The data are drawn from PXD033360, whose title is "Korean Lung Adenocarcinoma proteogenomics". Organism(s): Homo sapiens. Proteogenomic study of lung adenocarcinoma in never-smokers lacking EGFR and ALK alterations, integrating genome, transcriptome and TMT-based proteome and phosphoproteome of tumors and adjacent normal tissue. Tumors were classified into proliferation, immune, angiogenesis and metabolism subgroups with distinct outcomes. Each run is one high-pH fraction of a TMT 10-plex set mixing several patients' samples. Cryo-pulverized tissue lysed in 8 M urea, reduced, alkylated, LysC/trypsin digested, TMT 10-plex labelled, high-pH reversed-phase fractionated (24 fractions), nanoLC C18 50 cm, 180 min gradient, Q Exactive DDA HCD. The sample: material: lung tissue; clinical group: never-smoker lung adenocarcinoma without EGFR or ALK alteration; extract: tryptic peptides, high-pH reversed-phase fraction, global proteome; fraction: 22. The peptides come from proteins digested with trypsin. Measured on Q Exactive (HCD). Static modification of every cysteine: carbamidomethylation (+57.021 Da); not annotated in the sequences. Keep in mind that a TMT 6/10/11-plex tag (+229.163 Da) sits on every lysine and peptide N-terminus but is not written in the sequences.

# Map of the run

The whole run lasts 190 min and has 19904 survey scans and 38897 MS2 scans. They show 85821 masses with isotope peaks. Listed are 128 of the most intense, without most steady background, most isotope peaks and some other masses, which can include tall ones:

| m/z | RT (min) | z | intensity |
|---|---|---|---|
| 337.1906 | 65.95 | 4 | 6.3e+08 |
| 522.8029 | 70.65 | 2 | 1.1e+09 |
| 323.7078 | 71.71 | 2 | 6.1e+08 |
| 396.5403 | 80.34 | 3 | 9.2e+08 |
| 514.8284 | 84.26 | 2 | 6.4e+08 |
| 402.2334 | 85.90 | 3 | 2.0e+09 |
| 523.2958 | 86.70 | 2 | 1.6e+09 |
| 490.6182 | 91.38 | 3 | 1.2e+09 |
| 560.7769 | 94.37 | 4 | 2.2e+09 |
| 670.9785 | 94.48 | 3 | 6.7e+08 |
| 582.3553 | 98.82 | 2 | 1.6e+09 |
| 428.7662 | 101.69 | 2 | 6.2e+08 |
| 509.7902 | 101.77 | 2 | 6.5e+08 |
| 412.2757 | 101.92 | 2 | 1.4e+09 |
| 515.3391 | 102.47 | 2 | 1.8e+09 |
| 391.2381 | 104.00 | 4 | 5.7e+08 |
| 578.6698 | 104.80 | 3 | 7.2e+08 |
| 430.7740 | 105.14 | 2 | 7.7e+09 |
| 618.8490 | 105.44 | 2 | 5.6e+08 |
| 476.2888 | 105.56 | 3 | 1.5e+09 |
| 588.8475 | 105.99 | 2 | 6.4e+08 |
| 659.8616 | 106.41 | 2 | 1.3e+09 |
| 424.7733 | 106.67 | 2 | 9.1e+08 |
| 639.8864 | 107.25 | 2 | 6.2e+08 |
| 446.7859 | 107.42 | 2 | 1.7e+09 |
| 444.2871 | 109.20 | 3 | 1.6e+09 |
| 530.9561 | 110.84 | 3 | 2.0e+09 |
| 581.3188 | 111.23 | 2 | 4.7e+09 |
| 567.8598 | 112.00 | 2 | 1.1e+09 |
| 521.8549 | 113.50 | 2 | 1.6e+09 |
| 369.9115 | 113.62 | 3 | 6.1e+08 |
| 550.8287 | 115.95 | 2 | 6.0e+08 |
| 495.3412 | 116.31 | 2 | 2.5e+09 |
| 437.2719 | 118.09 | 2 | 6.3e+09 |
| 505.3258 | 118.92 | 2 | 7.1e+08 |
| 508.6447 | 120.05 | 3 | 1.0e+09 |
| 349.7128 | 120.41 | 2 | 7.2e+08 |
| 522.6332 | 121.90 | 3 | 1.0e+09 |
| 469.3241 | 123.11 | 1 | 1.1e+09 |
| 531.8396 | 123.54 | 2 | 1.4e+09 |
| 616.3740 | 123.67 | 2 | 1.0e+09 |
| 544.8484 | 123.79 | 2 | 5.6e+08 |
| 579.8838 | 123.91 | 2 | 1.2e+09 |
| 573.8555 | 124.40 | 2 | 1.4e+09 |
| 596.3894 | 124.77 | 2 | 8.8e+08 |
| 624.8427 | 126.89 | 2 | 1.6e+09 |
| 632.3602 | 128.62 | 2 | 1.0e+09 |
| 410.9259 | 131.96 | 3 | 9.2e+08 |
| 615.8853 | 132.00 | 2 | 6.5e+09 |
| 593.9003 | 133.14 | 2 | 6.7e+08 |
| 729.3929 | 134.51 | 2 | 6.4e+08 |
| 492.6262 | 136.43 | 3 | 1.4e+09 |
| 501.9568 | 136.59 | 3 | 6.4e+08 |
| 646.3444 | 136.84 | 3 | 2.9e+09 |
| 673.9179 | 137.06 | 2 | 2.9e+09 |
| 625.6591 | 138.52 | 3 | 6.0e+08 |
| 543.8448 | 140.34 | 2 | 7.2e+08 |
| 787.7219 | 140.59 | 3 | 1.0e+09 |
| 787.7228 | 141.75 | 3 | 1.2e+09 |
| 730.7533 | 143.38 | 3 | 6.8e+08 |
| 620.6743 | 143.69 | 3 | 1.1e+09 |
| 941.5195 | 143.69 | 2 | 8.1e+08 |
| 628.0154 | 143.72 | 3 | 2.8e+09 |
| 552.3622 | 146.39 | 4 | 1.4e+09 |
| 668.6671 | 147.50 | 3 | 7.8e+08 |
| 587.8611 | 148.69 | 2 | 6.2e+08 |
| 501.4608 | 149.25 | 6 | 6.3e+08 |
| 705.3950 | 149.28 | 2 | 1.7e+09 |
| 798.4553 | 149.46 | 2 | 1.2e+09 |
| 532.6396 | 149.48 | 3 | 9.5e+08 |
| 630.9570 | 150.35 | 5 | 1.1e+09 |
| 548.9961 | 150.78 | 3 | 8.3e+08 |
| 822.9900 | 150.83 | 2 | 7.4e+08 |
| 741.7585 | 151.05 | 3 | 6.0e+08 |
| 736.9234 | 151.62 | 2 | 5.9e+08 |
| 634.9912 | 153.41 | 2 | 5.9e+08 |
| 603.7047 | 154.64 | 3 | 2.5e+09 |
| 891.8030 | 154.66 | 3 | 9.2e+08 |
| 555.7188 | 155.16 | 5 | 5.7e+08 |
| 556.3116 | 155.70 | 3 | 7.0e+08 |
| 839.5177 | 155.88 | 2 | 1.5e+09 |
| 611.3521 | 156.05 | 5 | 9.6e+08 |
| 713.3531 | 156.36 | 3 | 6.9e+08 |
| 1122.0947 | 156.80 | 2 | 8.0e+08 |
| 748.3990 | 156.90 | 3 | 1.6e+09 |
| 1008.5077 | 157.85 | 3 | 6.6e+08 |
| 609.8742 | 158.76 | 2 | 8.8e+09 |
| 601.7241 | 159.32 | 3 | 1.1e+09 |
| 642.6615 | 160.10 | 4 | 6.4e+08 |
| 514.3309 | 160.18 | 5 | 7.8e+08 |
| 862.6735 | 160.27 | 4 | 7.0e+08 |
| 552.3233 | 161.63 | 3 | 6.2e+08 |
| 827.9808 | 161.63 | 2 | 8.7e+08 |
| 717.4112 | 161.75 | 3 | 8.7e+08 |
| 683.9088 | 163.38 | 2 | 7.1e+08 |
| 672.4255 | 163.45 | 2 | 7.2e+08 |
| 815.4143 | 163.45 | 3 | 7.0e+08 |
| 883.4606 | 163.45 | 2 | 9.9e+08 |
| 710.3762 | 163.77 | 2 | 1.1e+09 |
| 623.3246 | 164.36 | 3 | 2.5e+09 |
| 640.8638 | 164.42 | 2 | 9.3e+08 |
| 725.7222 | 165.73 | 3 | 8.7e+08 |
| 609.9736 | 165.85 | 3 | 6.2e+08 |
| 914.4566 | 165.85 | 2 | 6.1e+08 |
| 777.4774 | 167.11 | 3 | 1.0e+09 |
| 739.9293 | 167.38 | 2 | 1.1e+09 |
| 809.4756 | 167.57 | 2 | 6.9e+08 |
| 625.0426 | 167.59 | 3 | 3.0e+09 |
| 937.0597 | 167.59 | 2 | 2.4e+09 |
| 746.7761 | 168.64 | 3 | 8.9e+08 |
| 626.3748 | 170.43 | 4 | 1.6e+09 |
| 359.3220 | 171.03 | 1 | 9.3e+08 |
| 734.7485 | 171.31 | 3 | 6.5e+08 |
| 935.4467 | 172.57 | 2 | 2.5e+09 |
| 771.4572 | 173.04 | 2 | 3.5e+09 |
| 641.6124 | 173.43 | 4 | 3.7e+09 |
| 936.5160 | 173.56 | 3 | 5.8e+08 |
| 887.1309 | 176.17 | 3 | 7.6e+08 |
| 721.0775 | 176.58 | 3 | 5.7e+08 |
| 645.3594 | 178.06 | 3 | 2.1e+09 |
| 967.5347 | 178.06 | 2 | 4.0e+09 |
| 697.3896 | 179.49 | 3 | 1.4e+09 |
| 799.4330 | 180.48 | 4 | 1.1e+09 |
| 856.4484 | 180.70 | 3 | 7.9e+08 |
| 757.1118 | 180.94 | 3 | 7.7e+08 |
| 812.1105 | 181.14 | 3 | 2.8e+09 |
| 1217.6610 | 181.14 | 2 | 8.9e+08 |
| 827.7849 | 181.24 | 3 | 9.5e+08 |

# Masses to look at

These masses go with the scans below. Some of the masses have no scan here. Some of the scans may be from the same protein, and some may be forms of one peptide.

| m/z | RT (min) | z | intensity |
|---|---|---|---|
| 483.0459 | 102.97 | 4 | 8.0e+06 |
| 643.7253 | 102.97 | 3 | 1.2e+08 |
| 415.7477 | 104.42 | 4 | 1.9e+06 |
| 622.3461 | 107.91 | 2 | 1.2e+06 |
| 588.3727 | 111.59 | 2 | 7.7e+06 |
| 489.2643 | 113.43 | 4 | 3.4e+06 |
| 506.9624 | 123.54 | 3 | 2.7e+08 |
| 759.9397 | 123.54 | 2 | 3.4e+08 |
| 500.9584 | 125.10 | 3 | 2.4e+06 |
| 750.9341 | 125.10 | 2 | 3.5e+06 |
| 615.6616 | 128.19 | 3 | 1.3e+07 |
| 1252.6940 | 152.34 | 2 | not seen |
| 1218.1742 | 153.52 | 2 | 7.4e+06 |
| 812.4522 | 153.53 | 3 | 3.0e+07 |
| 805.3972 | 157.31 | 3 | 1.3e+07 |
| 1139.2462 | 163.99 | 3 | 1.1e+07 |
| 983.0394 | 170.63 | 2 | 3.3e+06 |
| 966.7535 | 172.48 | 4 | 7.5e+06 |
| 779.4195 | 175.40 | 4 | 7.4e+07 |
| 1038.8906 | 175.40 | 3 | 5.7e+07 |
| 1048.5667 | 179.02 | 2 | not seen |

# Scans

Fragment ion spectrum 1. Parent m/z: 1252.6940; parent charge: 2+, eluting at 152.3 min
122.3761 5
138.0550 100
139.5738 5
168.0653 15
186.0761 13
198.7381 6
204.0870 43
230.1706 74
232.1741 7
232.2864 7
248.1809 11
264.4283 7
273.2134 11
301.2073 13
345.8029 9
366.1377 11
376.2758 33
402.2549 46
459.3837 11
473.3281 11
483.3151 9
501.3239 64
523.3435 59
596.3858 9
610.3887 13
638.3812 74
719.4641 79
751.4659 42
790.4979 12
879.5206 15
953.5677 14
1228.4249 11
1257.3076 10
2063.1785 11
Interpreted peaks: 230.1706 (tag ion) | 273.2134 (a1) | 301.2073 (b1) | 376.2758 (y1) | 402.2549 (b2) | 473.3281 (a3) | 483.3151 (b3-H2O) | 501.3239 (b3) | 523.3435 (y2) | 610.3887 (a4) | 638.3812 (b4) | 719.4641 (y4) | 751.4659 (b5) | 790.4979 (y5) | 879.5206 (b6) | 953.5677 (y6)
Match: ATVHIQVNDVNEYAPVFK at M+2, 98%
From: Calsyntenin-1 (CLSTN1, O94985)

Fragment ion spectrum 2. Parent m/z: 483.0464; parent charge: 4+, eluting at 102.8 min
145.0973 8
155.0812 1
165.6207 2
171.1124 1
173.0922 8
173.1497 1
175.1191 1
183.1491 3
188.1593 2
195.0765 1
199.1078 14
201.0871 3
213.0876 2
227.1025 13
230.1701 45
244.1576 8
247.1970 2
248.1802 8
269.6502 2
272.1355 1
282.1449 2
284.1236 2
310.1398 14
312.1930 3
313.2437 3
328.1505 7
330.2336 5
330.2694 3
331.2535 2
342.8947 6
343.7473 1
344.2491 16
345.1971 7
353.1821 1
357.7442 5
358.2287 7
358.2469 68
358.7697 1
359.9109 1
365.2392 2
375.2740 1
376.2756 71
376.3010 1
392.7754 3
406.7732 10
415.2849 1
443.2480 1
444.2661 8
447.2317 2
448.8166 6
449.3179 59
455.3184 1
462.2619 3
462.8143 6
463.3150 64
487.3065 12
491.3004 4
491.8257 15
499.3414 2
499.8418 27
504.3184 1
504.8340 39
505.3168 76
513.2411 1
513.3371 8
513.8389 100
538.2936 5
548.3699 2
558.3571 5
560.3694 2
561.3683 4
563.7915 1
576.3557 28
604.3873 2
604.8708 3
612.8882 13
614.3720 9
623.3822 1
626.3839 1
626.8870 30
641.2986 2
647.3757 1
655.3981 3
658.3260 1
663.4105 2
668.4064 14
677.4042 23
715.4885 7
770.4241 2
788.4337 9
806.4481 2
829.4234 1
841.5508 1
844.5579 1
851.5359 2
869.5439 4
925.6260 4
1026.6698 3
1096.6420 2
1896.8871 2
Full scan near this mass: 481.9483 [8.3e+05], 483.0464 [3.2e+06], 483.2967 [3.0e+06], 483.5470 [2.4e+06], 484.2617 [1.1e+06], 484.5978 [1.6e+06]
Interpreted peaks: 145.0973 (int. TA-CO) | 155.0812 (int. TA-H2O) | 171.1124 (int. TP-CO) | 173.0922 (int. TA) | 199.1078 (int. TP) | 201.0871 (int. AE) | 227.1025 (int. PE) | 230.1701 (tag ion) | 244.1576 (y2-H2O(2+)) | 310.1398 (int. TPE-H2O) | 312.1930 (int. PIT) | 328.1505 (int. TPE) | 330.2336 (a1) | 358.2287 (b1) | 358.2469 (b2(2+)) | 376.2756 (y1) | 406.7732 (b3(2+)) | 443.2480 (y6-H2O(2+)) | 455.3184 (int. KP) | 463.3150 (b4(2+)) | 487.3065 (y2-H2O) | 504.8340 (b5-H2O(2+)) | 505.3168 (y2) | 513.8389 (b5(2+)) | 576.3557 (y3) | 626.8870 (b7(2+)) | 668.4064 (b8-H2O(2+)) | 677.4042 (y4) | 715.4885 (b2) | 788.4337 (y5-H2O) | 806.4481 (y5) | 925.6260 (b4) | 1026.6698 (b5)
Match: QKPITPETAEK, 99%
From: Cell division control protein 42 homolog (CDC42, P60953)

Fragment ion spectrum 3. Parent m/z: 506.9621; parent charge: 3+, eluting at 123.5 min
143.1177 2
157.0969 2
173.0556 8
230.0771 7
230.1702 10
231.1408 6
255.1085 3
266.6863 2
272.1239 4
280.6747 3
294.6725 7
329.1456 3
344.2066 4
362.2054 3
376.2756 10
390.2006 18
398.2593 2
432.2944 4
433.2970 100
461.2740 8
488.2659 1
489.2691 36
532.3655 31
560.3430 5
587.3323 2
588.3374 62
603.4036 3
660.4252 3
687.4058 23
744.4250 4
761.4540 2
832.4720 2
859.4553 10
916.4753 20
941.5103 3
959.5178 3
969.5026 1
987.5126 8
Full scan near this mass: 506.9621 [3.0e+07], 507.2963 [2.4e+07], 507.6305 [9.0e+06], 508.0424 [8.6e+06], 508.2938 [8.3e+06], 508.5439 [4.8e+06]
Interpreted peaks: 157.0969 (int. VG) | 173.0556 (int. GD) | 230.0771 (int. GDG) | 230.1702 (tag ion) | 266.6863 (y3(2+)) | 272.1239 (int. VGD) | 329.1456 (int. VGDG) | 344.2066 (y9(3+)) | 362.2054 (a1) | 376.2756 (y1) | 390.2006 (b1) | 433.2970 (y2) | 461.2740 (a2) | 489.2691 (b2) | 532.3655 (y3) | 560.3430 (a3) | 588.3374 (b3) | 603.4036 (y4) | 660.4252 (y5) | 687.4058 (b4) | 744.4250 (b5) | 832.4720 (y7) | 859.4553 (b6) | 916.4753 (b7) | 959.5178 (a8) | 969.5026 (b8-H2O) | 987.5126 (b8)
Match: CVVVGDGAVGK, 99%
From: Cell division control protein 42 homolog (CDC42, P60953) (or a close relative)

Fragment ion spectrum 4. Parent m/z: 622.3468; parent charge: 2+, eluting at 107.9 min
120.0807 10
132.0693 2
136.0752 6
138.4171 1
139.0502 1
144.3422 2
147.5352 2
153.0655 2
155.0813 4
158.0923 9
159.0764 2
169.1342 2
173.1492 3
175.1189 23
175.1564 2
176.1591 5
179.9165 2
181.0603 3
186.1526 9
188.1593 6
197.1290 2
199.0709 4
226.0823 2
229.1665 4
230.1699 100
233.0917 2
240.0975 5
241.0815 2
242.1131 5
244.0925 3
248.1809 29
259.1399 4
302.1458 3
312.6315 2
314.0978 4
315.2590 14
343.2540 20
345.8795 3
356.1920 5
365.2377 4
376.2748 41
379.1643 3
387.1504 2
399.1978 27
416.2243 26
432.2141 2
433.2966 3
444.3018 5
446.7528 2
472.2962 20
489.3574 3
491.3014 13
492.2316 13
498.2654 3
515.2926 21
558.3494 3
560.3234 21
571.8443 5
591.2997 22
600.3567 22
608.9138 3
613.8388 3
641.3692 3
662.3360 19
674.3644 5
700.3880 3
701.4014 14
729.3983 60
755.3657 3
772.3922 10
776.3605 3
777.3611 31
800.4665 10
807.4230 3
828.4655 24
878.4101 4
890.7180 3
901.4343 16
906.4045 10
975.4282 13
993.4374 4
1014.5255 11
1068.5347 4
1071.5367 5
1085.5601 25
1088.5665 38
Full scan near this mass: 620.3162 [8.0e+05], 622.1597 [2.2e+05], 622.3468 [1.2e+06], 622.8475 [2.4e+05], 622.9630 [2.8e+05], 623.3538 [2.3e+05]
Interpreted peaks: 158.0923 (y1-NH3) | 175.1189 (y1) | 230.1699 (tag ion) | 242.1131 (int. PGS) | 302.1458 (y3-NH3) | 315.2590 (a1) | 343.2540 (b1) | 387.1504 (int. EQE) | 399.1978 (y4-NH3) | 416.2243 (y4) | 444.3018 (a2) | 472.2962 (b2) | 498.2654 (y5-NH3) | 515.2926 (y5) | 600.3567 (b3) | 701.4014 (a4) | 729.3983 (b4) | 755.3657 (y7-NH3) | 772.3922 (y7) | 800.4665 (a5) | 828.4655 (b5) | 901.4343 (y8)
Match: LEQEVPGSR, 99%
From: EH domain-containing protein 2 (EHD2, Q9NZN4)

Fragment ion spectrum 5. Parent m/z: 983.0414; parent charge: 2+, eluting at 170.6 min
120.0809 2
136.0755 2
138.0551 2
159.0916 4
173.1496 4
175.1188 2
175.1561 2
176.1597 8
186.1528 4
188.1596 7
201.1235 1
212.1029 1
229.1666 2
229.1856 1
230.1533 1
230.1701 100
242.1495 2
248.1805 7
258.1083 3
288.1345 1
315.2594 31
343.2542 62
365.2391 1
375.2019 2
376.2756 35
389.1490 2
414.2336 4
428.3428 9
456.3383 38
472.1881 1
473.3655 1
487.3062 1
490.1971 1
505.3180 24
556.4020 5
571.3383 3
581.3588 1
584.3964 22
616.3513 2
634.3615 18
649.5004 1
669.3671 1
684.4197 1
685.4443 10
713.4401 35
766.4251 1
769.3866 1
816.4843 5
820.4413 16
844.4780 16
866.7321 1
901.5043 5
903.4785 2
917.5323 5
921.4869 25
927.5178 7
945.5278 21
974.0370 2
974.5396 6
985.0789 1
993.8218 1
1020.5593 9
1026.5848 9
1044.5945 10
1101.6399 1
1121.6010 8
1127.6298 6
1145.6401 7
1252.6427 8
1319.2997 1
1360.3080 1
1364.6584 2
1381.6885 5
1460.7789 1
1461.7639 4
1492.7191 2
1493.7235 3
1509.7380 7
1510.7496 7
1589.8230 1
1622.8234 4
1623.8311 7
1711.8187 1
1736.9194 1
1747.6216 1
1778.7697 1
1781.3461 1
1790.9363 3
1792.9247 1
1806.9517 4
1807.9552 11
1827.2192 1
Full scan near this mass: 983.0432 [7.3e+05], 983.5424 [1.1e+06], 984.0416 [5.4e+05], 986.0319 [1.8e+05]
Interpreted peaks: 159.0916 (Imm-W) | 201.1235 (int. TV) | 230.1701 (tag ion) | 242.1495 (int. IQ) | 258.1083 (int. QE) | 288.1345 (int. TW) | 315.2594 (a1) | 343.2542 (b1) | 376.2756 (y1) | 389.1490 (int. QEM) | 428.3428 (a2) | 456.3383 (b2) | 487.3062 (y2-H2O) | 490.1971 (int. QEMT) | 505.3180 (y2) | 556.4020 (a3) | 584.3964 (b3) | 616.3513 (y3-H2O) | 634.3615 (y3) | 685.4443 (a4) | 713.4401 (b4) | 816.4843 (a5) | 820.4413 (y4) | 844.4780 (b5) | 903.4785 (y5-H2O) | 917.5323 (a6) | 921.4869 (y5) | 927.5178 (b6-H2O) | 945.5278 (b6) | 974.0370 (p-H2O(2+)) | 1020.5593 (y6) | 1026.5848 (b7-H2O) | 1044.5945 (b7) | 1121.6010 (y7) | 1127.6298 (b8-H2O) | 1145.6401 (b8) | 1252.6427 (y8) | 1364.6584 (y9-NH3) | 1381.6885 (y9) | 1492.7191 (y10-NH3) | 1509.7380 (y10) | 1510.7496 (y10 isotope) | 1622.8234 (y11) | 1623.8311 (y11 isotope)
Match: LIQEMTVTWEEK, 99%
From: Kinesin-like protein KIF13B (KIF13B, Q9NQT8)

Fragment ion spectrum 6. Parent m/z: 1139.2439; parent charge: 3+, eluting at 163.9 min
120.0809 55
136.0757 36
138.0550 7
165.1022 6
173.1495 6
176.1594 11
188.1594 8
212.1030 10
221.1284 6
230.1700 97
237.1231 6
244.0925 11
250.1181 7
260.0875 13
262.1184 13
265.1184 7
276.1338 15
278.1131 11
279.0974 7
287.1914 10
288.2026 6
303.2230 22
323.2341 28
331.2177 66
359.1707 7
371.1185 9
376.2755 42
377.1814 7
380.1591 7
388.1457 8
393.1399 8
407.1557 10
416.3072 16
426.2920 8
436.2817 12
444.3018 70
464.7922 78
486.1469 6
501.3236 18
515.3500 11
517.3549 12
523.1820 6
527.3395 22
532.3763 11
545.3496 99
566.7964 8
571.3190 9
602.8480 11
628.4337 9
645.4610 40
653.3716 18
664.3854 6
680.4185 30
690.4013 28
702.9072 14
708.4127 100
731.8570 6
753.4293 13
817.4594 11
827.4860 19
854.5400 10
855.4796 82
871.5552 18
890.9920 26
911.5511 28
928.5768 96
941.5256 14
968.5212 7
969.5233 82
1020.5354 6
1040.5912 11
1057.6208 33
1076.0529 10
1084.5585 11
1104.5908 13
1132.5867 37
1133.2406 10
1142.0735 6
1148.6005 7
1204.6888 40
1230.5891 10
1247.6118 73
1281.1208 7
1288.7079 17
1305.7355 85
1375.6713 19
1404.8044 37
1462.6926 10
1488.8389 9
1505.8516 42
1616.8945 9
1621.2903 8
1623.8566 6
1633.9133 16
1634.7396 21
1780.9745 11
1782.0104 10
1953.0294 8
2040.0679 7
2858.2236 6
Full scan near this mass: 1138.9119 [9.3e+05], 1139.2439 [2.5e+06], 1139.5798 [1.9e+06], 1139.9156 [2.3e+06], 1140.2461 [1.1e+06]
Interpreted peaks: 120.0809 (Imm-F) | 136.0757 (Imm-Y) | 230.1700 (tag ion) | 237.1231 (int. TY-CO) | 244.0925 (int. DQ) | 250.1181 (int. NY-CO) | 260.0875 (int. SGD) | 262.1184 (int. FN) | 265.1184 (int. TY) | 276.1338 (int. FQ) | 278.1131 (int. NY) | 279.0974 (int. YD) | 303.2230 (a1) | 323.2341 (y3(2+)) | 331.2177 (b1) | 359.1707 (int. FQT-H2O) | 376.2755 (y1) | 377.1814 (int. FQT) | 388.1457 (int. DQSG) | 393.1399 (int. NYD) | 407.1557 (int. YDQ) | 416.3072 (a2) | 426.2920 (b2-H2O) | 436.2817 (y5(2+)) | 444.3018 (b2) | 464.7922 (y6(2+)) | 515.3500 (y2-NH3) | 517.3549 (a3) | 527.3395 (b3-H2O) | 532.3763 (y2) | 545.3496 (b3) | 602.8480 (y8(2+)) | 628.4337 (y3-NH3) | 645.4610 (y3) | 653.3716 (y9(2+)) | 680.4185 (a4) | 690.4013 (b4-H2O) | 702.9072 (y10(2+)) | 708.4127 (b4) | 753.4293 (y11(2+)) | 817.4594 (y12(2+)) | 827.4860 (a5) | 855.4796 (b5) | 871.5552 (y5) | 890.9920 (y13(2+)) | 911.5511 (y6-NH3) | 928.5768 (y6) | 941.5256 (a6) | 969.5233 (b6) | 1020.5354 (y16(2+)) | 1040.5912 (y7-NH3) | 1057.6208 (y7) | 1076.0529 (y17-NH3(2+)) | 1084.5585 (y17(2+)) | 1104.5908 (a7) | 1132.5867 (b7) | 1133.2406 (p-NH3(3+)) | 1142.0735 (y18(2+)) | 1204.6888 (y8) | 1230.5891 (b8-NH3) | 1247.6118 (b8) | 1288.7079 (y9-NH3) | 1305.7355 (y9) | 1375.6713 (b9) | 1404.8044 (y10) | 1462.6926 (b10) | 1505.8516 (y11) | 1616.8945 (y12-NH3) | 1633.9133 (y12) | 1634.7396 (b12) | 1780.9745 (y13) | 1953.0294 (y15) | 2040.0679 (y16)
Match: TLTYFNYDQSGDFQTVTFEGPEIRK at M+1, 99%
From: Collagen alpha-1(XIV) chain (COL14A1, Q05707)

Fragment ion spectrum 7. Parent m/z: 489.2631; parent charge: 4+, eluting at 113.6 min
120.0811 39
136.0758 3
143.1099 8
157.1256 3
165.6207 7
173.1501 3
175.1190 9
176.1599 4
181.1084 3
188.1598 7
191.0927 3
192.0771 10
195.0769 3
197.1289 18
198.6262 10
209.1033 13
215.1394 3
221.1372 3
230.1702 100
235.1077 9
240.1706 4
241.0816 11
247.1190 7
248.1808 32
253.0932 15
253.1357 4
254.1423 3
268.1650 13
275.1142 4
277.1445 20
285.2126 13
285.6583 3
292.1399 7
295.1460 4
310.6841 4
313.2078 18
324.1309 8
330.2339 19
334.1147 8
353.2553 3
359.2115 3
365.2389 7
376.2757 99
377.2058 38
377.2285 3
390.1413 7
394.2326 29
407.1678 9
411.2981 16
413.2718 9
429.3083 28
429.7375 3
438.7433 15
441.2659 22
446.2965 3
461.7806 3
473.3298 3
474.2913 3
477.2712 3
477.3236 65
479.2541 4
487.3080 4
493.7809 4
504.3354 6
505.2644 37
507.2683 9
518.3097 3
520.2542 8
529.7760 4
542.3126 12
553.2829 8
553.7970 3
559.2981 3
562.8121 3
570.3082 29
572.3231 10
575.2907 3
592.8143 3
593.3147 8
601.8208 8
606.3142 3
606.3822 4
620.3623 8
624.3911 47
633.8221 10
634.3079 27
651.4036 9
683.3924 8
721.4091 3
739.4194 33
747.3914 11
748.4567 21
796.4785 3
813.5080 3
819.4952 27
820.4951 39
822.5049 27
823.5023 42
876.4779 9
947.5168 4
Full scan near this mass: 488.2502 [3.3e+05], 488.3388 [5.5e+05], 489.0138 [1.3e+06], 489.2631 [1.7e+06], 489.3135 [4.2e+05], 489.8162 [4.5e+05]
Interpreted peaks: 120.0811 (Imm-F) | 230.1702 (tag ion) | 324.1309 (int. AHD) | 376.2757 (y1) | 377.2058 (b1) | 429.7375 (y5-H2O(2+)) | 438.7433 (y5(2+)) | 441.2659 (b2-CH4SO) | 477.2712 (a2) | 477.3236 (y2) | 505.2644 (b2) | 570.3082 (b3-CH4SO) | 606.3142 (a3) | 606.3822 (y3-H2O) | 624.3911 (y3) | 634.3079 (b3) | 683.3924 (b4-CH4SO) | 721.4091 (y4-H2O) | 739.4194 (y4) | 747.3914 (b4) | 796.4785 (b5-CH4SO) | 876.4779 (y5) | 947.5168 (y6)
Match: M[Oxidation]QELLM[Oxidation]AHDFTK, 90%
From: EH domain-containing protein 2 (EHD2, Q9NZN4)

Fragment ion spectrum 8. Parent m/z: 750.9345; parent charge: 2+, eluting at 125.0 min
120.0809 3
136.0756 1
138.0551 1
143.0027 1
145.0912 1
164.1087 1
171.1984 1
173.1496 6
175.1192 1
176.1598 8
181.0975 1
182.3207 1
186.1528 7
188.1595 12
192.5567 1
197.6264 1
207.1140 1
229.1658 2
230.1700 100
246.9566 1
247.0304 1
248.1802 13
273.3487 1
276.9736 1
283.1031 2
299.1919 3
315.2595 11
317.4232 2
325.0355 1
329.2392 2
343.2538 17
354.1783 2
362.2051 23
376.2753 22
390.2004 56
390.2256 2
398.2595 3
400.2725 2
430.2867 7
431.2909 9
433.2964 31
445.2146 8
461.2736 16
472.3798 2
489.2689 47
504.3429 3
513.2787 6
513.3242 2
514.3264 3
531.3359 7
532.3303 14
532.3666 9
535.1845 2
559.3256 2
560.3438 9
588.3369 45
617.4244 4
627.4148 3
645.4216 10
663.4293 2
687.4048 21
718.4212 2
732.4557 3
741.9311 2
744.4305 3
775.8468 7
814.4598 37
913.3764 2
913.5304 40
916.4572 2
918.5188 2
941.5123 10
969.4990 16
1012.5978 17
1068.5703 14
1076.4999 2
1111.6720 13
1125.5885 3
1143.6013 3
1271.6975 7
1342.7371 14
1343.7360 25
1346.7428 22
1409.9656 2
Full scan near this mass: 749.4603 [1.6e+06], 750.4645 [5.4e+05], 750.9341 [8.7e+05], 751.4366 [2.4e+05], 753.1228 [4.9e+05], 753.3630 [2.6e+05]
Relative to scan 3, this peptide measures about 18.01 Da lighter. Recurring here: that scan's b1, b2, b3, b4, b5, y1, y2 and y3. Moved by the same mass: scan 3's b8 to 969.4990, y7 to 814.4598.
Interpreted peaks: 230.1700 (tag ion) | 283.1031 (int. GD[Dehydrated]GA) | 362.2051 (a1) | 376.2753 (y1) | 390.2004 (b1) | 433.2964 (y2) | 461.2736 (a2) | 489.2689 (b2) | 532.3666 (y3) | 560.3438 (a3) | 588.3369 (b3) | 687.4048 (b4) | 741.9311 (p-H2O(2+)) | 744.4305 (b5) | 814.4598 (y7) | 913.5304 (y8) | 941.5123 (a8) | 969.4990 (b8) | 1012.5978 (y9) | 1068.5703 (b9) | 1111.6720 (y10) | 1125.5885 (b10)
Match: CVVVGD[Dehydrated]GAVGK, 85%
From: Cell division control protein 42 homolog (CDC42, P60953) (or a close relative)

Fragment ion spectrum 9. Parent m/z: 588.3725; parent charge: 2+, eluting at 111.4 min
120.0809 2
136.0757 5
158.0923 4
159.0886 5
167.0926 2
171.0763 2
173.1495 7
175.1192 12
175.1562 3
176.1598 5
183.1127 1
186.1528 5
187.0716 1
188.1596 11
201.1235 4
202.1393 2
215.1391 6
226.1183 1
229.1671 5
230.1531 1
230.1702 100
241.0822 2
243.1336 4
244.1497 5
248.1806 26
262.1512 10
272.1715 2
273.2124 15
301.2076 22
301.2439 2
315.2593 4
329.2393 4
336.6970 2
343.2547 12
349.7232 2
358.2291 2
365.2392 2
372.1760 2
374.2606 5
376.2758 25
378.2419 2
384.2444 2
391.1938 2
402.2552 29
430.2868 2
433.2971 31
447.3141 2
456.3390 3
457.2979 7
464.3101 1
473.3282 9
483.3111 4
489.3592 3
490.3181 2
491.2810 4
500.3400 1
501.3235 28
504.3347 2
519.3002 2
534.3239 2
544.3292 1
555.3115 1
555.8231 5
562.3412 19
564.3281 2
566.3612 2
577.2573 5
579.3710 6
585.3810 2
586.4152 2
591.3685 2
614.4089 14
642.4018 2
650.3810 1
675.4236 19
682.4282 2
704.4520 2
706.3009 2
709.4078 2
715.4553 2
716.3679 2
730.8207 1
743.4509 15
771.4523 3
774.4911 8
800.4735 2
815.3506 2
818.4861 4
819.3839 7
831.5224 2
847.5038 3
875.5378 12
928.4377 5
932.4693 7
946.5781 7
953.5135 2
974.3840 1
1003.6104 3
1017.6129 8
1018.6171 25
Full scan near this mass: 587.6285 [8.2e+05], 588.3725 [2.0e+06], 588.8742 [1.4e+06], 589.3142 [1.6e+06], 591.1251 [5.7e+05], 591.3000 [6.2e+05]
Interpreted peaks: 230.1702 (tag ion) | 273.2124 (a1) | 301.2076 (b1) | 374.2606 (a2) | 376.2758 (y1) | 384.2444 (b2-H2O) | 402.2552 (b2) | 433.2971 (y2) | 473.3282 (a3) | 483.3111 (b3-H2O) | 501.3235 (b3) | 544.3292 (y3-H2O) | 562.3412 (y3) | 579.3710 (p-H2O(2+)) | 586.4152 (a4) | 614.4089 (b4) | 675.4236 (y4) | 715.4553 (a5) | 743.4509 (b5) | 774.4911 (y5) | 800.4735 (b6) | 875.5378 (y6)
Match: ATVIEGK, 99%
From: Calsyntenin-1 (CLSTN1, O94985)

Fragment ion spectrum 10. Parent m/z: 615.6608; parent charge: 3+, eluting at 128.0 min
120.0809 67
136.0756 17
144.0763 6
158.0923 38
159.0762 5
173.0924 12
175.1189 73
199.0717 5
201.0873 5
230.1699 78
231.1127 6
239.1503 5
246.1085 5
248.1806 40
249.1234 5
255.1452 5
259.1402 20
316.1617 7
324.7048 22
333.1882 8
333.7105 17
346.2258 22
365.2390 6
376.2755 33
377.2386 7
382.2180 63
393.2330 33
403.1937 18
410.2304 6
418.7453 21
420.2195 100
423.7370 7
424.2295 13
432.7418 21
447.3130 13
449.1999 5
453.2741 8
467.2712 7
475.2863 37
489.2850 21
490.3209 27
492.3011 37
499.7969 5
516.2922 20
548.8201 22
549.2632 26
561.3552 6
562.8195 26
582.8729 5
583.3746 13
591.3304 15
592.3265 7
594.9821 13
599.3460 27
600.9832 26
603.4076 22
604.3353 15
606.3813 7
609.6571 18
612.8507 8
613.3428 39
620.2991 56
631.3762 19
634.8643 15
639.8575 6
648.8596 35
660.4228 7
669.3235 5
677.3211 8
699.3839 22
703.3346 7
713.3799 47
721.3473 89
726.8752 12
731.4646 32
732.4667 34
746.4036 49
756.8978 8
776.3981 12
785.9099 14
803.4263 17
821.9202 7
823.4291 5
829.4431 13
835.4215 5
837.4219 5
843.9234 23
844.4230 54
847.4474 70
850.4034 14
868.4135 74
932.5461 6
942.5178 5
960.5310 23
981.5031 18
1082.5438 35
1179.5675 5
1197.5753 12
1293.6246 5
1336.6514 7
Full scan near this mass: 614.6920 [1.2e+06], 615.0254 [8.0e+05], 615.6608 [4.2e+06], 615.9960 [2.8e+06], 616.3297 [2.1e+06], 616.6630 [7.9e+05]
Interpreted peaks: 120.0809 (Imm-F) | 136.0756 (Imm-Y) | 158.0923 (y1-NH3) | 159.0762 (int. GT) | 173.0924 (int. TA) | 175.1189 (y1) | 201.0873 (int. AE) | 230.1699 (tag ion) | 231.1127 (int. FT-H2O) | 246.1085 (int. SGT) | 249.1234 (int. FT) | 259.1402 (y2-NH3) | 316.1617 (y3-NH3) | 324.7048 (b3(2+)) | 333.1882 (y3) | 365.2390 (a1) | 382.2180 (b4(2+)) | 393.2330 (b1) | 403.1937 (y4-NH3) | 420.2195 (y4) | 423.7370 (b5-H2O(2+)) | 424.2295 (b5-NH3(2+)) | 432.7418 (b5(2+)) | 449.1999 (int. FTAE) | 489.2850 (b6(2+)) | 492.3011 (b2) | 549.2632 (y5) | 562.8195 (b7(2+)) | 604.3353 (b8-H2O(2+)) | 609.6571 (p-H2O(3+)) | 613.3428 (b8(2+)) | 620.2991 (y6) | 631.3762 (b3-NH3) | 639.8575 (b9-H2O(2+)) | 648.8596 (b9(2+)) | 703.3346 (y7-H2O) | 713.3799 (b10(2+)) | 721.3473 (y7) | 726.8752 (y13(2+)) | 746.4036 (b4-NH3) | 756.8978 (b11(2+)) | 776.3981 (b12-H2O(2+)) | 847.4474 (b5-NH3) | 850.4034 (y8-H2O) | 868.4135 (y8) | 960.5310 (b6-NH3) | 981.5031 (y9) | 1082.5438 (y10) | 1179.5675 (y11-H2O) | 1197.5753 (y11) | 1336.6514 (y12-NH3)
Match: YVRDTLFTAESGTR, 99%
From: Collagen alpha-1(XIV) chain (COL14A1, Q05707)

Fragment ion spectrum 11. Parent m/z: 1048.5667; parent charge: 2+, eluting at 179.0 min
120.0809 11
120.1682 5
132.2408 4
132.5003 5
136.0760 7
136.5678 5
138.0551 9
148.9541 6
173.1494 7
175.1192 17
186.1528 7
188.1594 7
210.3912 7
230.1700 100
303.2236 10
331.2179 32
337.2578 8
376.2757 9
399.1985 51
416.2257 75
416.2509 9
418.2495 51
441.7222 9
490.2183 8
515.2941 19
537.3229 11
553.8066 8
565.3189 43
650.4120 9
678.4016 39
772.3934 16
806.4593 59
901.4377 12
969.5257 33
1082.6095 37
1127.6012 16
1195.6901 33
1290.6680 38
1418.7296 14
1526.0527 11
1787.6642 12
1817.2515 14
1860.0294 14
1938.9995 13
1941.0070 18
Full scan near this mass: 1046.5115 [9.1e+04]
Compared with scan 4, the neutral mass is about 852.44 Da heavier. Shared peaks include scan 4's y1, y4, y5, y7 and y8. Shifted by that mass: scan 4's b1 to 1195.6901 (b8 here).
Interpreted peaks: 120.0809 (Imm-F) | 136.0760 (Imm-Y) | 175.1192 (y1) | 230.1700 (tag ion) | 303.2236 (a1) | 331.2179 (b1) | 399.1985 (y4-NH3) | 416.2257 (y4) | 418.2495 (b2) | 515.2941 (y5) | 537.3229 (a3) | 565.3189 (b3) | 650.4120 (a4) | 678.4016 (b4) | 772.3934 (y7) | 806.4593 (b5) | 901.4377 (y8) | 969.5257 (b6) | 1082.6095 (b7) | 1127.6012 (y10) | 1195.6901 (b8) | 1290.6680 (y11) | 1418.7296 (y12)
Match: TSFIQYLLEQEVPGSR, 99%
From: EH domain-containing protein 2 (EHD2, Q9NZN4)

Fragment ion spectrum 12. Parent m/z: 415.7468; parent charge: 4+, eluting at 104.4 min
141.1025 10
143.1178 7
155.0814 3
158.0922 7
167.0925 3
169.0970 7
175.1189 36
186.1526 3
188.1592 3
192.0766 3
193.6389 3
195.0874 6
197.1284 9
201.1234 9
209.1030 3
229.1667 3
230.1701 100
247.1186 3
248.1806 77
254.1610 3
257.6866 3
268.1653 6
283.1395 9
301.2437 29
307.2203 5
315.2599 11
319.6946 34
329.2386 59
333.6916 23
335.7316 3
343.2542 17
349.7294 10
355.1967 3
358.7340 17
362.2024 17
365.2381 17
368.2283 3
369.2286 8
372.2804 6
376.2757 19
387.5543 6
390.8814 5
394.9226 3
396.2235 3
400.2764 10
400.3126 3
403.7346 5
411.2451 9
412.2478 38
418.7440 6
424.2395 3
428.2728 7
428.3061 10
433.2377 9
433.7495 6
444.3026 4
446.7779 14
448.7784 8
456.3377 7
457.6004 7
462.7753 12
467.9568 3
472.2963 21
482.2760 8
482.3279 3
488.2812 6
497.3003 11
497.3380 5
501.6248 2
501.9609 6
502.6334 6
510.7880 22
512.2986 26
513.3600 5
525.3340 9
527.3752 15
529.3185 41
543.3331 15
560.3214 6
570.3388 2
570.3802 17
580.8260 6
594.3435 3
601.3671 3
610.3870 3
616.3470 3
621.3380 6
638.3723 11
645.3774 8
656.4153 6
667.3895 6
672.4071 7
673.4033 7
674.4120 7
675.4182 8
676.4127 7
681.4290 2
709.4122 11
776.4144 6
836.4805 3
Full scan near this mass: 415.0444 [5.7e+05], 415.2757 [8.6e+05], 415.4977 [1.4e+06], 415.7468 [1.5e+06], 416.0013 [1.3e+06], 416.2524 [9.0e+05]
Interpreted peaks: 158.0922 (y1-NH3) | 175.1189 (y1) | 230.1701 (tag ion) | 268.1653 (int. GLP) | 283.1395 (int. PAN) | 315.2599 (a1) | 333.6916 (b4(2+)) | 343.2542 (b1) | 362.2024 (b5(2+)) | 396.2235 (int. LPAN) | 403.7346 (y7-NH3(2+)) | 412.2478 (y7(2+)) | 418.7440 (b6(2+)) | 428.2728 (y3) | 444.3026 (a2) | 472.2963 (b2) | 497.3003 (y9(2+)) | 529.3185 (b3) | 594.3435 (y11(2+)) | 616.3470 (b10(2+)) | 638.3723 (y5-NH3) | 709.4122 (y6-NH3) | 836.4805 (b6)
Match: LEGHGLPANLPRR at M+1, 99%
From: EH domain-containing protein 2 (EHD2, Q9NZN4)

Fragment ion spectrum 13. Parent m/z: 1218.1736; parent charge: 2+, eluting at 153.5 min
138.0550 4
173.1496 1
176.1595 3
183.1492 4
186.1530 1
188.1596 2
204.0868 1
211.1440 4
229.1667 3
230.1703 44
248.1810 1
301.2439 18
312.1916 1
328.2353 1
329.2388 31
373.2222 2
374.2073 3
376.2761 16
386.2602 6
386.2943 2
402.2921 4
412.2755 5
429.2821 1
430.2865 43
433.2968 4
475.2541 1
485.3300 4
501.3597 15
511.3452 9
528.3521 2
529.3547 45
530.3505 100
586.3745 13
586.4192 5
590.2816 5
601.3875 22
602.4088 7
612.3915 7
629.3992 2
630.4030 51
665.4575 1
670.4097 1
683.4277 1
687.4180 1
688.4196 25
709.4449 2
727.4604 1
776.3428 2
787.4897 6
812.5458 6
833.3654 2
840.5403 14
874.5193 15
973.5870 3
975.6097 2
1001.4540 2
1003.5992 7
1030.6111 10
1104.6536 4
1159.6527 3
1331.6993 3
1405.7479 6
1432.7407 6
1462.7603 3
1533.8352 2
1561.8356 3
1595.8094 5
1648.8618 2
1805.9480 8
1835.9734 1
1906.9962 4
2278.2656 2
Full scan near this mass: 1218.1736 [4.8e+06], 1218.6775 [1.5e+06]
Interpreted peaks: 183.1492 (int. PI-CO) | 211.1440 (int. PI) | 230.1703 (tag ion) | 301.2439 (a1) | 312.1916 (int. TPI) | 329.2388 (b1) | 374.2073 (int. PIY) | 376.2761 (y1) | 402.2921 (a2) | 412.2755 (b2-H2O) | 430.2865 (b2) | 433.2968 (y2) | 475.2541 (int. TPIY) | 501.3597 (a3) | 511.3452 (b3-H2O) | 529.3547 (b3) | 530.3505 (y3) | 590.2816 (int. PIYTD) | 601.3875 (y4) | 602.4088 (a4) | 612.3915 (b4-H2O) | 630.4030 (b4) | 670.4097 (y5-H2O) | 688.4196 (y5) | 709.4449 (b5-H2O) | 727.4604 (b5) | 787.4897 (y6) | 812.5458 (a6) | 840.5403 (b6) | 874.5193 (y7) | 973.5870 (y8) | 975.6097 (a7) | 1003.5992 (b7) | 1030.6111 (y9) | 1104.6536 (b8) | 1159.6527 (y10) | 1331.6993 (y12) | 1405.7479 (b11) | 1432.7407 (y13) | 1462.7603 (b12) | 1533.8352 (a13) | 1561.8356 (b13) | 1595.8094 (y14) | 1648.8618 (b14) | 1805.9480 (y16) | 1906.9962 (y17)
Match: VTVTPIYTDGEGVSVSAPGK, 99%
From: Collagen alpha-1(XIV) chain (COL14A1, Q05707)

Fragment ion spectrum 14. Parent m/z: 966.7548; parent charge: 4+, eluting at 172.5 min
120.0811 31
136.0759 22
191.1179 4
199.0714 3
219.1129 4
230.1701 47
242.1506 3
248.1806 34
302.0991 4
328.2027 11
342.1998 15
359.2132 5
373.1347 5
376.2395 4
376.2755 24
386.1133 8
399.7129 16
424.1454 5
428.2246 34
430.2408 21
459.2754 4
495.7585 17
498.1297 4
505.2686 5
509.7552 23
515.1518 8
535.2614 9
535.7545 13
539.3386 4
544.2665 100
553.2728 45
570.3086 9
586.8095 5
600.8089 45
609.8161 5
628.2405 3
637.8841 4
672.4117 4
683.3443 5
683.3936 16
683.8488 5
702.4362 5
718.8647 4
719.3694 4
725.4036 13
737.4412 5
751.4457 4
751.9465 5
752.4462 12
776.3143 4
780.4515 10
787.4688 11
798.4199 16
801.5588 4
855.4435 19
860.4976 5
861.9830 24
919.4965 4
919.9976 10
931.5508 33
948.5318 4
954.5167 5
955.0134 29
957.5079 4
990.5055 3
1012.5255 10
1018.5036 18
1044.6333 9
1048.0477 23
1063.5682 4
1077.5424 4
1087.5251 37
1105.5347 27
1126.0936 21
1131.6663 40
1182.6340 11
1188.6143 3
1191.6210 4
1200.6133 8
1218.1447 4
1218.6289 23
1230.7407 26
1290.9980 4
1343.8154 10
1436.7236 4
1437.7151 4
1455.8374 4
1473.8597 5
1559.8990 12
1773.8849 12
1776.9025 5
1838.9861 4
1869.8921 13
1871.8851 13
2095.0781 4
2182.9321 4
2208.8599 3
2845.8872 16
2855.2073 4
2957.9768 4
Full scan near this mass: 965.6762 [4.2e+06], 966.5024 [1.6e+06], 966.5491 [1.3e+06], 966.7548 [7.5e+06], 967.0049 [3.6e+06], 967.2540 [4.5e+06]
Interpreted peaks: 120.0811 (Imm-F) | 136.0759 (Imm-Y) | 230.1701 (tag ion) | 242.1506 (int. AIG) | 302.0991 (int. DAD) | 342.1998 (int. ELV) | 359.2132 (b1) | 373.1347 (int. ADAD) | 430.2408 (y4) | 570.3086 (b3-CH4SO) | 672.4117 (y11(2+)) | 683.3936 (b4-CH4SO) | 780.4515 (y13(2+)) | 798.4199 (b5-CH4SO) | 855.4435 (b6-CH4SO) | 861.9830 (y14(2+)) | 919.4965 (y15(2+)) | 931.5508 (y7) | 955.0134 (y16(2+)) | 1012.5255 (y17(2+)) | 1018.5036 (b7-CH4SO) | 1044.6333 (y8) | 1048.0477 (y18(2+)) | 1105.5347 (b8-CH4SO) | 1126.0936 (y20(2+)) | 1131.6663 (y9) | 1182.6340 (y21(2+)) | 1218.1447 (y22(2+)) | 1230.7407 (y10) | 1343.8154 (y11) | 1436.7236 (b11-CH4SO) | 1437.7151 (b11-CH4SO isotope) | 1455.8374 (y12-NH3) | 1559.8990 (y13) | 2095.0781 (y18)
Match: EM[Oxidation]QLDGYSIFAIGVADADYSELVSIGSKPSAR, 90%
From: Collagen alpha-1(XIV) chain (COL14A1, Q05707)

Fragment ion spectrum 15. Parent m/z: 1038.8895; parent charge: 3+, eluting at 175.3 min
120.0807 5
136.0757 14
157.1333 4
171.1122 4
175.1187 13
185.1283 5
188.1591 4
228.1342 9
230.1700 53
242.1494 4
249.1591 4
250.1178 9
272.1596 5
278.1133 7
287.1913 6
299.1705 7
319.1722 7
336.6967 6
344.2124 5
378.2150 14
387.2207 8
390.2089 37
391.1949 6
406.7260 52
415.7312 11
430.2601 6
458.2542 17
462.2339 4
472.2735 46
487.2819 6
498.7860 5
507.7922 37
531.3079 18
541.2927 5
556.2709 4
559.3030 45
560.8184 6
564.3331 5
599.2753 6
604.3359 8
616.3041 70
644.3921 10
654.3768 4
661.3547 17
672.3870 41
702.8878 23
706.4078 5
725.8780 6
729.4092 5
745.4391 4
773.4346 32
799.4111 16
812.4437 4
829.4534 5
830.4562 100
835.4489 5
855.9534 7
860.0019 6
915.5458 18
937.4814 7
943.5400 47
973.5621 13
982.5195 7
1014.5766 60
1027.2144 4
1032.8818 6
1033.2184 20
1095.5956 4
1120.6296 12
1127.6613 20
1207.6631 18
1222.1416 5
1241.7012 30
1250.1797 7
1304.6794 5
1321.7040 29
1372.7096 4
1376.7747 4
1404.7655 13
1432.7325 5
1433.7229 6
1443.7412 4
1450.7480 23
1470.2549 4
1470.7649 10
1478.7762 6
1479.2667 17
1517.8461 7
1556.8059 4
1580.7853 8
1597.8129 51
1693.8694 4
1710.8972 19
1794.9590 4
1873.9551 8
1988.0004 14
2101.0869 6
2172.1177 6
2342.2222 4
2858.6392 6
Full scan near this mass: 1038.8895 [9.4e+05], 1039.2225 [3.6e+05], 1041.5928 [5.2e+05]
Interpreted peaks: 120.0807 (Imm-F) | 136.0757 (Imm-Y) | 157.1333 (int. LA-CO) | 171.1122 (int. GL) | 175.1187 (y1) | 185.1283 (int. LA) | 228.1342 (int. LN) | 230.1700 (tag ion) | 242.1494 (int. GLA) | 250.1178 (int. NY-CO) | 272.1596 (int. LTG) | 278.1133 (int. NY) | 287.1913 (b1) | 299.1705 (int. ALN) | 319.1722 (y3) | 344.2124 (b2) | 390.2089 (y4) | 391.1949 (int. LNY) | 430.2601 (a3) | 458.2542 (b3) | 462.2339 (int. ALNY) | 487.2819 (y7(2+)) | 531.3079 (a4) | 541.2927 (b4-H2O) | 559.3030 (b4) | 560.8184 (y8(2+)) | 599.2753 (y6-NH3) | 604.3359 (y9(2+)) | 616.3041 (y6) | 644.3921 (a5) | 654.3768 (b5-H2O) | 661.3547 (y10(2+)) | 672.3870 (b5) | 706.4078 (int. NSFK) | 725.8780 (y11(2+)) | 745.4391 (a6) | 773.4346 (b6) | 799.4111 (y12(2+)) | 812.4437 (b7-H2O) | 830.4562 (b7) | 855.9534 (y13(2+)) | 915.5458 (a8) | 937.4814 (y14(2+)) | 943.5400 (b8) | 973.5621 (y7) | 1014.5766 (b9) | 1032.8818 (p-H2O(3+)) | 1033.2184 (p-NH3(3+)) | 1120.6296 (y8) | 1127.6613 (b10) | 1207.6631 (y9) | 1222.1416 (y20(2+)) | 1241.7012 (b11) | 1250.1797 (b19(2+)) | 1304.6794 (y10-NH3) | 1321.7040 (y10) | 1376.7747 (a12) | 1404.7655 (b12) | 1432.7325 (y11-H2O) | 1433.7229 (y11-NH3) | 1450.7480 (y11) | 1470.7649 (b24(2+)) | 1517.8461 (b13) | 1580.7853 (y12-NH3) | 1597.8129 (y12) | 1693.8694 (y13-NH3) | 1710.8972 (y13) | 1873.9551 (y14) | 1988.0004 (y15) | 2101.0869 (y16) | 2172.1177 (y17) | 2342.2222 (y19)
Match: GGNTLTGLALNYIFENSFKPEAGSR, 99%
From: Collagen alpha-1(XIV) chain (COL14A1, Q05707)

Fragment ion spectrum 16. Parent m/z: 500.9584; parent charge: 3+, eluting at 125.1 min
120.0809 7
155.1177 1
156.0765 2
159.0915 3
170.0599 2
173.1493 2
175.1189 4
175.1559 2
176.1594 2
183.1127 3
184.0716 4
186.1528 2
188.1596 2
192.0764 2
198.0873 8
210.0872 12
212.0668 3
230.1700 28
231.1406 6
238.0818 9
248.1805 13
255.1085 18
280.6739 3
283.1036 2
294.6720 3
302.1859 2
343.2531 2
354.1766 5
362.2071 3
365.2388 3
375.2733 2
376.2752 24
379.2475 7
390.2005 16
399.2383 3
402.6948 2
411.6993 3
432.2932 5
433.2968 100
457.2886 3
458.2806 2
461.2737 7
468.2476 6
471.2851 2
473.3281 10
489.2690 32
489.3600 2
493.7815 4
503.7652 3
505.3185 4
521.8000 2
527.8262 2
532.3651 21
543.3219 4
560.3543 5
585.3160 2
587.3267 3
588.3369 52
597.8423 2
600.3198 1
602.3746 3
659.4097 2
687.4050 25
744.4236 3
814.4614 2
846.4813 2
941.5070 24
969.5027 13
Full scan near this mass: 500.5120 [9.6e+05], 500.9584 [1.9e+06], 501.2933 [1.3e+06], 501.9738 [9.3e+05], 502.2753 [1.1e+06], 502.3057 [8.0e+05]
The same neutral mass as scan 8, in a different charge state and at about the same time. The peaks in common include scan 8's b3, b4, b5, b8, y1, y2, y3 and y7.
Interpreted peaks: 212.0668 (int. GD[Dehydrated]G) | 230.1700 (tag ion) | 283.1036 (int. GD[Dehydrated]GA) | 362.2071 (a1) | 376.2752 (y1) | 390.2005 (b1) | 433.2968 (y2) | 461.2737 (a2) | 489.2690 (b2) | 532.3651 (y3) | 588.3369 (b3) | 659.4097 (a4) | 687.4050 (b4) | 744.4236 (b5) | 814.4614 (y7) | 941.5070 (a8) | 969.5027 (b8)
Match: CVVVGD[Dehydrated]GAVGK, 85%
From: Cell division control protein 42 homolog (CDC42, P60953) (or a close relative)

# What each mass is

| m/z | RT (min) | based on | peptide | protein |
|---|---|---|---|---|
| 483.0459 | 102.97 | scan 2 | QKPITPETAEK | CDC42 |
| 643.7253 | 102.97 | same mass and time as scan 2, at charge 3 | QKPITPETAEK | CDC42 |
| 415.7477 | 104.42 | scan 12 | LEGHGLPANLPRR at M+1 | EHD2 |
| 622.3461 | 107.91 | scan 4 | LEQEVPGSR | EHD2 |
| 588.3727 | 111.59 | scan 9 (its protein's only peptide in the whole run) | ATVIEGK | CLSTN1 (rests on one peptide) |
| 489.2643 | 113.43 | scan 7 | M[Oxidation]QELLM[Oxidation]AHDFTK | EHD2 |
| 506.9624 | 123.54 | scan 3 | CVVVGDGAVGK | CDC42 (or a close relative) |
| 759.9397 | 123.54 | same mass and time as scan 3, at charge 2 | CVVVGDGAVGK | CDC42 (or a close relative) |
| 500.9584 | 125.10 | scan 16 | CVVVGD[Dehydrated]GAVGK | CDC42 (or a close relative) |
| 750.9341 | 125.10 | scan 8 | CVVVGD[Dehydrated]GAVGK | CDC42 (or a close relative) |
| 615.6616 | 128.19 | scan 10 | YVRDTLFTAESGTR | COL14A1 |
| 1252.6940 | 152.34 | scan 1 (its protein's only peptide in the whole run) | ATVHIQVNDVNEYAPVFK at M+2 | CLSTN1 (rests on one peptide) |
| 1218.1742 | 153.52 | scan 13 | VTVTPIYTDGEGVSVSAPGK | COL14A1 |
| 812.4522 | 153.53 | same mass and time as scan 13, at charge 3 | VTVTPIYTDGEGVSVSAPGK | COL14A1 |
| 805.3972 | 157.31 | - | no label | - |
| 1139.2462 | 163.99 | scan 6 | TLTYFNYDQSGDFQTVTFEGPEIRK at M+1 | COL14A1 |
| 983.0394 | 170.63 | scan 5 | LIQEMTVTWEEK | KIF13B |
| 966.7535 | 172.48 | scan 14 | EM[Oxidation]QLDGYSIFAIGVADADYSELVSIGSKPSAR | COL14A1 |
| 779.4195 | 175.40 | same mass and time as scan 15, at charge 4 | GGNTLTGLALNYIFENSFKPEAGSR | COL14A1 |
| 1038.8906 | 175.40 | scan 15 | GGNTLTGLALNYIFENSFKPEAGSR | COL14A1 |
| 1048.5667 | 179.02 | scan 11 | TSFIQYLLEQEVPGSR | EHD2 |

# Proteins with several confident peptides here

- Scans 1 and 9: 2 peptides of Calsyntenin-1 (CLSTN1, O94985). These scans cover residues 148-165 and 171-177 of its 981 residues.
- Scans 2, 3, 8 and 16: 2 peptides of Cell division control protein 42 homolog (CDC42, P60953). These scans cover residues 6-16 and 134-144 of its 191 residues. 1 of the peptides could also come from a close relative.
- Scans 4, 7, 11 and 12: 4 peptides of EH domain-containing protein 2 (EHD2, Q9NZN4). These scans cover residues 72-87, 359-370 and 517-529 of its 543 residues.
- Scans 6, 10, 13, 14 and 15: 5 peptides of Collagen alpha-1(XIV) chain (COL14A1, Q05707). These scans cover residues 232-256, 806-825, 1118-1131, 1156-1187 and 1327-1351 of its 1796 residues.